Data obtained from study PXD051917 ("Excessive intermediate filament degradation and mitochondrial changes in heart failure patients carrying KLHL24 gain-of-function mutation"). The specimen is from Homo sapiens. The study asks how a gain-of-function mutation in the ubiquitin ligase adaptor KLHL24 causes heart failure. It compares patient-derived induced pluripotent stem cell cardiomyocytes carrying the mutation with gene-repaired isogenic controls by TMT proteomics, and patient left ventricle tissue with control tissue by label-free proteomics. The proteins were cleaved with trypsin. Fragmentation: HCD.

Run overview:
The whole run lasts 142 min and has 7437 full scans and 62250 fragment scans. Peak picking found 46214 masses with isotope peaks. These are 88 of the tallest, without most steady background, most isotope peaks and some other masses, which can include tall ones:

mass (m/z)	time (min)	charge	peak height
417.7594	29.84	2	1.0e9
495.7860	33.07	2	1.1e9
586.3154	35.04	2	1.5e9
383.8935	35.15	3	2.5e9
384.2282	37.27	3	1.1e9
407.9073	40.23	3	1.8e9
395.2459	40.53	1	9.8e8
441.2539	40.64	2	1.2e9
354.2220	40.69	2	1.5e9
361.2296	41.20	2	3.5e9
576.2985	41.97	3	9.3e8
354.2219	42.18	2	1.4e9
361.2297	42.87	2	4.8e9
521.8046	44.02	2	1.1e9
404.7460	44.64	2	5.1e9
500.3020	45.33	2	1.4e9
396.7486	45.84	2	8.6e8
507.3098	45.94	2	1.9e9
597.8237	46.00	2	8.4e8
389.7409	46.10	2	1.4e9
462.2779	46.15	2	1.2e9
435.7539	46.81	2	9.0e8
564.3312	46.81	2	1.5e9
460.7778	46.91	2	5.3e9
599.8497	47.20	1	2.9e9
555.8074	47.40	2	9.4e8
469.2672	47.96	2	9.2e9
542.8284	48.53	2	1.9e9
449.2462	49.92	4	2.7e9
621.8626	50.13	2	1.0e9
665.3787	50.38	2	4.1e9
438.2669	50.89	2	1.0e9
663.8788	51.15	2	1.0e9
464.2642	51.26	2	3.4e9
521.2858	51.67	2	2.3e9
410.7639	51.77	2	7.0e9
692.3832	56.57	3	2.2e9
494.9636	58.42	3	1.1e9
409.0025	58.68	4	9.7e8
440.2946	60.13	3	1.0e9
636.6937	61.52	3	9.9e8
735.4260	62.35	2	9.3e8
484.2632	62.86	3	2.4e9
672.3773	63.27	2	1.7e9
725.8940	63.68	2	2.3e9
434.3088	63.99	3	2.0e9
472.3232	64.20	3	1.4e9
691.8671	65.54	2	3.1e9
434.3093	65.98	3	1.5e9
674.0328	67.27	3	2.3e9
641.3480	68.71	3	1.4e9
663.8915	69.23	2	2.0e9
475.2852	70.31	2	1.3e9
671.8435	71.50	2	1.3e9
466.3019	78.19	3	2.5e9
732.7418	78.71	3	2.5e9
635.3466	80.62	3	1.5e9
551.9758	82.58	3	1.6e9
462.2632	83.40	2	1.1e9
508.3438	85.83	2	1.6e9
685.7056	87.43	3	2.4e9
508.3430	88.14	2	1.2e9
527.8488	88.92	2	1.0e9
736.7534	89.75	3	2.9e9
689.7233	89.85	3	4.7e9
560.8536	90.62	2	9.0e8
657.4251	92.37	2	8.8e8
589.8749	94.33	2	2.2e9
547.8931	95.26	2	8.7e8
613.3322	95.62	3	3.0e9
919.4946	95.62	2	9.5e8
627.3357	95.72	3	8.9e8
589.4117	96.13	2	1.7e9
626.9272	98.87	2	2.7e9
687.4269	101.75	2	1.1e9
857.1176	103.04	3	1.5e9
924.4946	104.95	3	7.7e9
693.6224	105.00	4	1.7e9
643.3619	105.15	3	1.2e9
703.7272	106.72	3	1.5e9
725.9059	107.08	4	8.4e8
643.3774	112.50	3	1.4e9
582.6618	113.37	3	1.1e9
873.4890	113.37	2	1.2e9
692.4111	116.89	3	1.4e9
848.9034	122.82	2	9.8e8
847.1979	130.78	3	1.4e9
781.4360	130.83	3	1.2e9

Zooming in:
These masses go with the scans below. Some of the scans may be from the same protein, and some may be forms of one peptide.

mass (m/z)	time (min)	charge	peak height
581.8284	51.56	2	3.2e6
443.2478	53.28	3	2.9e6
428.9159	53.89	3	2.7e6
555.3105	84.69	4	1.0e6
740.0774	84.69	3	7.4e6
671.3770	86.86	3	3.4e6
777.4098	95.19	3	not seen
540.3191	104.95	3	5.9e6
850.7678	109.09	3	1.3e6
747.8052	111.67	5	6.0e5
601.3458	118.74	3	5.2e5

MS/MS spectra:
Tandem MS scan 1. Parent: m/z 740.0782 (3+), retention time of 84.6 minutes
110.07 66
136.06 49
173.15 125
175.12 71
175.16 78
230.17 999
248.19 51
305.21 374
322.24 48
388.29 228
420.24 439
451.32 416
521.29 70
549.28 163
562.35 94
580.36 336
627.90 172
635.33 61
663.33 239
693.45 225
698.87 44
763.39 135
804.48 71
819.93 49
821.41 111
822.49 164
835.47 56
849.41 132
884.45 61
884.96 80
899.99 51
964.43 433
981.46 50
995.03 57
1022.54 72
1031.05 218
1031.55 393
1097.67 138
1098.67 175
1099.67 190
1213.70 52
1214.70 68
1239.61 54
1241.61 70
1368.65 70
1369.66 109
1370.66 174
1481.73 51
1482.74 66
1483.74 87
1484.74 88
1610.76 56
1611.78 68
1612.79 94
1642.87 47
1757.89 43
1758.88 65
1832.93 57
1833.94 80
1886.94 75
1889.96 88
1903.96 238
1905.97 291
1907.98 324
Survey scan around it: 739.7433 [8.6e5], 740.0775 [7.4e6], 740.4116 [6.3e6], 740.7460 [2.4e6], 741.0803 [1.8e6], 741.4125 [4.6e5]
Candidate sequences:
  [+304.2071]-DENWDK[+304.2071]EIEK[+304.2071], probability 99%
Ions assigned: y1 at 451.32; y2 at 580.36; y3 at 693.45; y4 at 822.49; y5^2+ at 627.90; y8^2+ at 835.47; y9^2+ at 899.99; b1 at 420.24; b2 at 549.28; b3 at 663.33; b4 at 849.41; b5 at 964.43; b6^2+ at 698.87; b7^2+ at 763.39; b8^2+ at 819.93; b9^2+ at 884.45; y2-H2O at 562.35; y4-H2O at 804.48; a2 at 521.29; a3 at 635.33; a4 at 821.41; cleaved tag at 305.21; b9^2+ isotope at 884.96

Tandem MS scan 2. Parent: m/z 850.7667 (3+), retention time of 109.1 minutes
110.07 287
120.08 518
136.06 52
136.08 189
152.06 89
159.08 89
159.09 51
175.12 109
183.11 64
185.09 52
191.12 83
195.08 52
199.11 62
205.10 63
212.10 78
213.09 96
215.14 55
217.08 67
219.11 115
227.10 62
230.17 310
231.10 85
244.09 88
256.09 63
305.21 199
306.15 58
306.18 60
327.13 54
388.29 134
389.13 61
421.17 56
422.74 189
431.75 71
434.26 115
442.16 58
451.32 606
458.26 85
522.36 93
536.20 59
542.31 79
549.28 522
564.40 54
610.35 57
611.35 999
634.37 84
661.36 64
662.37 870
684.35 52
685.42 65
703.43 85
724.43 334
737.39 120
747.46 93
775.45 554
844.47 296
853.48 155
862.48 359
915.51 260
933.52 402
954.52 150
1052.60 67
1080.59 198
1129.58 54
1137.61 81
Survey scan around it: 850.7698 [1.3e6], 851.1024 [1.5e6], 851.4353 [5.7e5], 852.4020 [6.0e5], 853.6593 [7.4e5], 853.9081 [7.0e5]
Candidate sequences:
  [+304.2071]-EDLISAFGTDDQTEIC[+57.0215]K[+304.2071], probability 99%
Ions assigned: y1 at 451.32; y2 at 611.35; y2^2+ at 306.18; y3 at 724.43; y4 at 853.48; y5 at 954.52; b1 at 434.26; b2 at 549.28; b3 at 662.37; b4 at 775.45; b5 at 862.48; b6 at 933.52; b7 at 1080.59; b8 at 1137.61; b5-H2O at 844.47; b6-H2O at 915.51; a3 at 634.37; a4 at 747.46; a7 at 1052.60; int SA at 159.08; int AF-CO at 191.12; int FG at 205.10; int TE-H2O at 213.09; int TD at 217.08; int AF at 219.11; int TE at 231.10; int DQ at 244.09; int SAF at 306.15; int GTDD at 389.13; int FGTD at 421.17; imm. F at 120.08; cleaved tag at 305.21

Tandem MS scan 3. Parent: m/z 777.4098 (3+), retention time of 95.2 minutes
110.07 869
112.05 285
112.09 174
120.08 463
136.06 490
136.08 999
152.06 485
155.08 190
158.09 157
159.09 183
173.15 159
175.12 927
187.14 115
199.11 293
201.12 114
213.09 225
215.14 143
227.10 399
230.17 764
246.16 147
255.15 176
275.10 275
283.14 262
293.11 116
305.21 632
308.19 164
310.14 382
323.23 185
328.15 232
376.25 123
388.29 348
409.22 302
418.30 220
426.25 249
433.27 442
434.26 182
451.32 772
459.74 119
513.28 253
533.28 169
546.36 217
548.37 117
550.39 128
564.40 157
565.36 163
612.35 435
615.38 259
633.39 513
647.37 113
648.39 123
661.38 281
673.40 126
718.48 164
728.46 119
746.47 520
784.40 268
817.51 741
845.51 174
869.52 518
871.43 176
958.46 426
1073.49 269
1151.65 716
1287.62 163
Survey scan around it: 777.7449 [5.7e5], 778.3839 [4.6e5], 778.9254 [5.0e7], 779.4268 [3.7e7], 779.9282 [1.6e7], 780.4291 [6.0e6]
Candidate sequences:
  [+304.2071]-QISLAPETLDSSGDVSPGPR, probability 99%
Ions assigned: y1 at 175.12; y4 at 426.25; y5 at 513.28; y6 at 612.35; y8 at 784.40; y9 at 871.43; y10 at 958.46; y11 at 1073.49; y13 at 1287.62; b1 at 433.27; b2 at 546.36; b3 at 633.39; b4 at 746.47; b5 at 817.51; y1-NH3 at 158.09; y2-NH3 at 255.15; y4-NH3 at 409.22; b3-H2O at 615.38; b4-H2O at 728.46; a4 at 718.48; int PET-H2O at 310.14; int PET at 328.15; imm. R-NH3 at 112.09; cleaved tag at 305.21

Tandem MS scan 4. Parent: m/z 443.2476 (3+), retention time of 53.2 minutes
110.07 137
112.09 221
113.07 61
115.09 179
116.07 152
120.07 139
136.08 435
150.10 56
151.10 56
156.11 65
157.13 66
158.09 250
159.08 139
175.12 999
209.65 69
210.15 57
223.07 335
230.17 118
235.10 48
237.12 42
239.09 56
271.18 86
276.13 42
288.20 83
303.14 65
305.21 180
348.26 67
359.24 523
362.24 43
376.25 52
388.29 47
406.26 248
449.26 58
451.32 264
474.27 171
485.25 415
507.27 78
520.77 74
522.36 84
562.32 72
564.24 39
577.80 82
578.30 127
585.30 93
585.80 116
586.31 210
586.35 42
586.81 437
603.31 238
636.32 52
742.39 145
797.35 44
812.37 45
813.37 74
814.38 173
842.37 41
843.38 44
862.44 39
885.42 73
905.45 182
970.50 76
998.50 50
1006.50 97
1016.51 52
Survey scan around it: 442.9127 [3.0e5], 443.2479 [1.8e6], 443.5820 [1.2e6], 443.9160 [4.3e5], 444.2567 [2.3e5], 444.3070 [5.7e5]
Candidate sequences:
  [+304.2071]-TYREDALR, probability 99%
Ions assigned: y1 at 175.12; y2 at 288.20; y3 at 359.24; y4 at 474.27; y5 at 603.31; b1 at 406.26; b5^2+ at 485.25; b6^2+ at 520.77; y1-NH3 at 158.09; y2-NH3 at 271.18; y5-H2O at 585.30; y6-NH3 at 742.39; y7-NH3 at 905.45; int YRED at 564.24; imm. R-NH3 at 112.09; imm. Y at 136.08; cleaved tag at 305.21

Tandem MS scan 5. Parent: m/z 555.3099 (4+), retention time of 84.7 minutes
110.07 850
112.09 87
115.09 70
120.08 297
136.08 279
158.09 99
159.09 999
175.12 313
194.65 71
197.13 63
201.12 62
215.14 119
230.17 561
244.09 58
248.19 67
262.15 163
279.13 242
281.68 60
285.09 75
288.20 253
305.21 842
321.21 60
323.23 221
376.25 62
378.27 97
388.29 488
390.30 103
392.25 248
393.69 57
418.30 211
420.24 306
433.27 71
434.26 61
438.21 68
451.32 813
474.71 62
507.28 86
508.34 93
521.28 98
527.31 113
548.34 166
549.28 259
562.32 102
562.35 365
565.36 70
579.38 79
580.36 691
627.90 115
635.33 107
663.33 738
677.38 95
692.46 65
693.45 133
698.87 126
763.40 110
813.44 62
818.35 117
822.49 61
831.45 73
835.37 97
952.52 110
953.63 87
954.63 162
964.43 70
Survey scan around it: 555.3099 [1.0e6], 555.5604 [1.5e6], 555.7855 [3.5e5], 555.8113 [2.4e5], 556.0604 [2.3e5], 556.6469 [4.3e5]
The same neutral mass as scan 1, at another charge and at about the same time. Shared peaks include scan 1's b5, b6^2+, b7^2+, y1, y2, y3, y4 and y5^2+.
Candidate sequences:
  [+304.2071]-DENWDK[+304.2071]EIEK[+304.2071], probability 99%
Ions assigned: y1 at 451.32; y2 at 580.36; y3 at 693.45; y4 at 822.49; y5^2+ at 627.90; b1 at 420.24; b2 at 549.28; b3 at 663.33; b5 at 964.43; b6^2+ at 698.87; b7^2+ at 763.40; y2-H2O at 562.35; y2-H2O^2+ at 281.68; a1 at 392.25; a3 at 635.33; int EN at 244.09; int DK[+304.2071] at 548.34; int DK[+304.2071]E at 677.38; imm. W at 159.09; cleaved tag at 305.21

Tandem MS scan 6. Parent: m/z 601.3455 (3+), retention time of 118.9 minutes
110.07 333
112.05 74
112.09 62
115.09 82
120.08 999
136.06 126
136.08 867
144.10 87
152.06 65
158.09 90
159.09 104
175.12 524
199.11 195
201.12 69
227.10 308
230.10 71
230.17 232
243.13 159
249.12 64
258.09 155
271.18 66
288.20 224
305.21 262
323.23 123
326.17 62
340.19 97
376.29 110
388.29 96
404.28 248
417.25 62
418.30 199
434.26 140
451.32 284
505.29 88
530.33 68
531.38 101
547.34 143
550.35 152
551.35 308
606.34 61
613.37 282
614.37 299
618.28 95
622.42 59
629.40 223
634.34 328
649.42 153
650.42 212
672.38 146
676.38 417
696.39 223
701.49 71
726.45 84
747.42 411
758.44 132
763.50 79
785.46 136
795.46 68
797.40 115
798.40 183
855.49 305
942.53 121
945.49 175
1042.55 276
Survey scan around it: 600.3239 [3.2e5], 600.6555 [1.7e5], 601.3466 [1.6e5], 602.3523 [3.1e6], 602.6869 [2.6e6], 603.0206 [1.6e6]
Candidate sequences:
  [+304.2071]-LEEALSPEVLELR, probability 99%
Ions assigned: y1 at 175.12; y2 at 288.20; y3 at 417.25; y4 at 530.33; y5 at 629.40; y6 at 758.44; y7 at 855.49; y8 at 942.53; b1 at 418.30; b2 at 547.34; b3 at 676.38; b4 at 747.42; y1-NH3 at 158.09; y2-NH3 at 271.18; int PEV at 326.17; imm. R-NH3 at 112.09; cleaved tag at 305.21
Probable second peptide in the scan: [+304.2071]-EAEYFELPELVR/3 at m/z 600.32, with b2 at 505.29; y5 at 613.37; b3 at 634.34; y6 at 726.45; b4 at 797.40

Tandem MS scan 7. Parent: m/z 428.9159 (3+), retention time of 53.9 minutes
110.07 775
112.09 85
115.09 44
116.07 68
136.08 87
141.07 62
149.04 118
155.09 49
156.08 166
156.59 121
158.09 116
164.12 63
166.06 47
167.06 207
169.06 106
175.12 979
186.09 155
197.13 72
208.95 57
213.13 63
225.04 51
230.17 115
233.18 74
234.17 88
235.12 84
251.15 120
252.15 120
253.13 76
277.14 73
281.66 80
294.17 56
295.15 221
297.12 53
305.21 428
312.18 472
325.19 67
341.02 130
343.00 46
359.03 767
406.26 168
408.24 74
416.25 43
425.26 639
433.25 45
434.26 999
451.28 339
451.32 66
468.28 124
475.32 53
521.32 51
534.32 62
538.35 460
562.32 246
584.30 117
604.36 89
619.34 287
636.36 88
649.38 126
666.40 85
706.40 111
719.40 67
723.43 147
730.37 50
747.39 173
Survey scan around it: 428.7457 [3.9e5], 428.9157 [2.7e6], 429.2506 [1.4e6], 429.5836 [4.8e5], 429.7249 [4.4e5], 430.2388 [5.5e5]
Candidate sequences:
  [+304.2071]-EQGQLLHR, probability 99%
Ions assigned: y1 at 175.12; y2 at 312.18; y2^2+ at 156.59; y3 at 425.26; y3^2+ at 213.13; y4 at 538.35; y5 at 666.40; y6 at 723.43; b1 at 434.26; b2 at 562.32; b3 at 619.34; b4 at 747.39; y1-NH3 at 158.09; y2-H2O at 294.17; y2-NH3 at 295.15; y3-NH3 at 408.24; y4-NH3 at 521.32; y5-NH3 at 649.38; y5-NH3^2+ at 325.19; y6-NH3 at 706.40; b4-NH3 at 730.37; a1 at 406.26; a2 at 534.32; a4 at 719.40; int QG at 186.09; int LH at 251.15; imm. H at 110.07; imm. R-NH3 at 112.09; cleaved tag at 305.21

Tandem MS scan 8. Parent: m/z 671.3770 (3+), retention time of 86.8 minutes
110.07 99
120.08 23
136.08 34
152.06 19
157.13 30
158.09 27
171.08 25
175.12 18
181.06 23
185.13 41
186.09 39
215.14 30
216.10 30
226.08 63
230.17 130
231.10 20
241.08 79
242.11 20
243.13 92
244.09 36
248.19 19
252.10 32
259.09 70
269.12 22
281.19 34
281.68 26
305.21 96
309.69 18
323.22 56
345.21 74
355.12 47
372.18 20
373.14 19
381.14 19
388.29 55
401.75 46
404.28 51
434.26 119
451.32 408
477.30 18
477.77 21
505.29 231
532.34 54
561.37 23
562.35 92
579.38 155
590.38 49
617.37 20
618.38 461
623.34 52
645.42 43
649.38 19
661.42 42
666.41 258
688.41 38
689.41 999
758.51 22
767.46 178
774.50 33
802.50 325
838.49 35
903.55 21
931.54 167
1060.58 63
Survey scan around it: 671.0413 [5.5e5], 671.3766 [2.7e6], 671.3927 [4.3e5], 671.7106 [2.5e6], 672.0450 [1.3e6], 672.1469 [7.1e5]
Candidate sequences:
  [+304.2071]-EALALEENATSQK[+304.2071], probability 99%
Ions assigned: y1 at 451.32; y2 at 579.38; y3 at 666.41; y4 at 767.46; y5 at 838.49; b1 at 434.26; b2 at 505.29; b3 at 618.38; b4 at 689.41; b5 at 802.50; b6 at 931.54; b7 at 1060.58; y2-H2O at 561.37; y2-NH3 at 562.35; y2-NH3^2+ at 281.68; y3-NH3 at 649.38; a2 at 477.30; a3 at 590.38; a4 at 661.42; a5 at 774.50; a6 at 903.55; int AL-CO at 157.13; int NA-CO at 158.09; int AL at 185.13; int NA at 186.09; int LE-CO at 215.14; int SQ at 216.10; int EN-H2O at 226.08; int EE-CO at 231.10; int EE-H2O at 241.08; int LE at 243.13; int EN at 244.09; int EE at 259.09; int EEN-H2O at 355.12; int LEE at 372.18; int EEN at 373.14; cleaved tag at 305.21

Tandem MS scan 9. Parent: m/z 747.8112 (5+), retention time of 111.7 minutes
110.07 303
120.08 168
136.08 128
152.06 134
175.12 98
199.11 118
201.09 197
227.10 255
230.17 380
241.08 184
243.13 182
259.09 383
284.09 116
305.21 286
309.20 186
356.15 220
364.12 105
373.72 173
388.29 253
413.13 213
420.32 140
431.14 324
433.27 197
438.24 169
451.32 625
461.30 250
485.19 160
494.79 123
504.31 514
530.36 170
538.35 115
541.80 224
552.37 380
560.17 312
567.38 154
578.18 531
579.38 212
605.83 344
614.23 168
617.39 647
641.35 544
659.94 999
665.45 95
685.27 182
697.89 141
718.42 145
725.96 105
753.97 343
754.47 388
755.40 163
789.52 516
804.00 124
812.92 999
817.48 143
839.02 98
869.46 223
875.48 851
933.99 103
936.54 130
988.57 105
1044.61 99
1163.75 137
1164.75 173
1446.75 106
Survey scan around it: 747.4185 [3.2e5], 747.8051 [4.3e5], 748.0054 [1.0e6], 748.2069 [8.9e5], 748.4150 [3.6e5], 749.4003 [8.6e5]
Candidate sequences:
  [+304.2071]-QAIEELEGAAEPEEEEAVGMPK[+304.2071]PLQK[+304.2071], probability 90%
Ions assigned: y1 at 451.32; y2 at 579.38; y4 at 789.52; y6^2+ at 659.94; y8^2+ at 753.97; y10^2+ at 839.02; b1 at 433.27; b2 at 504.31; b3 at 617.39; b5 at 875.48; b6 at 988.57; int EPE at 356.15; int EPEE at 485.19; int PEEEE at 614.23; int PEEEEA at 685.27; int GMPK[+304.2071] at 718.42; cleaved tag at 305.21; y8^2+ isotope at 754.47

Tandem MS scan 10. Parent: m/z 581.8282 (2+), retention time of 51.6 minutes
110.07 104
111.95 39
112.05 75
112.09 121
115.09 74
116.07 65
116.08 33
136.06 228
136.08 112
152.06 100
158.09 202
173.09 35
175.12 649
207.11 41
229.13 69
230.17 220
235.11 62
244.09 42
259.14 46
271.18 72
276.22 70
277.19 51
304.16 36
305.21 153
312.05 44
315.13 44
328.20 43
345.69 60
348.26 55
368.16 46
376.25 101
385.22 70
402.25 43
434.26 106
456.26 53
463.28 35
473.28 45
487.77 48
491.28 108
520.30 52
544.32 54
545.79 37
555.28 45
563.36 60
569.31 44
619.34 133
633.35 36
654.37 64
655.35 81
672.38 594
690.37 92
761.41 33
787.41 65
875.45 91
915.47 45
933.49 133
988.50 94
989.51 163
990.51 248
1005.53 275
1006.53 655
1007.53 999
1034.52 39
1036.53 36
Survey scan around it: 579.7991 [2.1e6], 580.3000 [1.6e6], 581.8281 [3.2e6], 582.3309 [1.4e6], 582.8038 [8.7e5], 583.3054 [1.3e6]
Candidate sequences:
  [+304.2071]-ADQAAGGLR, probability 99%
Ions assigned: y1 at 175.12; y4 at 402.25; y5 at 473.28; y6 at 544.32; y7 at 672.38; y8 at 787.41; b1 at 376.25; b2 at 491.28; b3 at 619.34; b4 at 690.37; b5 at 761.41; b7 at 875.45; y1-NH3 at 158.09; y2-NH3 at 271.18; y3-NH3 at 328.20; y4-NH3 at 385.22; y5-NH3 at 456.26; y7-NH3 at 655.35; a1 at 348.26; a2 at 463.28; int DQA at 315.13; imm. R-NH3 at 112.09; cleaved tag at 305.21

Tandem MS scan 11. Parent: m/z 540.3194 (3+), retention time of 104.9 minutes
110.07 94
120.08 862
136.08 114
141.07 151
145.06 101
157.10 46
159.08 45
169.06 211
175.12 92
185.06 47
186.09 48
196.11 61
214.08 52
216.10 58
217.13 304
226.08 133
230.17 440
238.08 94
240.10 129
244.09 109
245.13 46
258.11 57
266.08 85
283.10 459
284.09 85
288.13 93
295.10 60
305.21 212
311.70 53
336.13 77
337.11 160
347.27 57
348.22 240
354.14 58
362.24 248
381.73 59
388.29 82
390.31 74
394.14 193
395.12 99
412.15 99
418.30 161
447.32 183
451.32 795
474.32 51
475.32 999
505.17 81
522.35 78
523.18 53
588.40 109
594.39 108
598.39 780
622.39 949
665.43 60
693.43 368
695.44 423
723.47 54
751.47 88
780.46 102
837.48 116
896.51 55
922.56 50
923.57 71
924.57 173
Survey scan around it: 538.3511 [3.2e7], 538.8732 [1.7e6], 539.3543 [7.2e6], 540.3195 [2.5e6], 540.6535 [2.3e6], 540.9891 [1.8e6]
Candidate sequences:
  [+304.2071]-GIFASGSPFK[+304.2071], probability 99%
Ions assigned: y1 at 451.32; y2 at 598.39; y3 at 695.44; y3^2+ at 348.22; b1 at 362.24; b2 at 475.32; b3 at 622.39; b4 at 693.43; b5 at 780.46; b6 at 837.48; a2 at 447.32; a3 at 594.39; a4 at 665.43; int AS-H2O at 141.07; int SG at 145.06; int AS at 159.08; int ASG at 216.10; int PF-CO at 217.13; int PF at 245.13; imm. F at 120.08; cleaved tag at 305.21

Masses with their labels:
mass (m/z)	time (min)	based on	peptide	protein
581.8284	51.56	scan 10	[+304.2071]-ADQAAGGLR	COL2A1
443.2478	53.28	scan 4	[+304.2071]-TYREDALR	ARHGEF40
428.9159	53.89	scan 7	[+304.2071]-EQGQLLHR	ARHGEF40
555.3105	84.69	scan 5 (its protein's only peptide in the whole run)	[+304.2071]-DENWDK[+304.2071]EIEK[+304.2071]	SYAP1 (rests on one peptide)
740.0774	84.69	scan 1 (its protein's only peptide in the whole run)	[+304.2071]-DENWDK[+304.2071]EIEK[+304.2071]	SYAP1 (rests on one peptide)
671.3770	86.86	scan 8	[+304.2071]-EALALEENATSQK[+304.2071]	ARHGEF40
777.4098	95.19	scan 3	[+304.2071]-QISLAPETLDSSGDVSPGPR	ARHGEF40
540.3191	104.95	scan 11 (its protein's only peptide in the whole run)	[+304.2071]-GIFASGSPFK[+304.2071]	ME3 (rests on one peptide)
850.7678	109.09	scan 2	[+304.2071]-EDLISAFGTDDQTEIC[+57.0215]K[+304.2071]	SBDS
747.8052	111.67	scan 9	[+304.2071]-QAIEELEGAAEPEEEEAVGMPK[+304.2071]PLQK[+304.2071]	ARHGEF40
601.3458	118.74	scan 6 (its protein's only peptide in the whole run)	[+304.2071]-LEEALSPEVLELR	BOLA1 (rests on one peptide)

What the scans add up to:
- Scans 3, 4, 7, 8 and 9: 5 peptides of Rho guanine nucleotide exchange factor 40 (ARHGEF40, Q8TER5). These scans cover residues 39-46, 696-721, 840-852, 1268-1275 and 1459-1478 of its 1519 residues.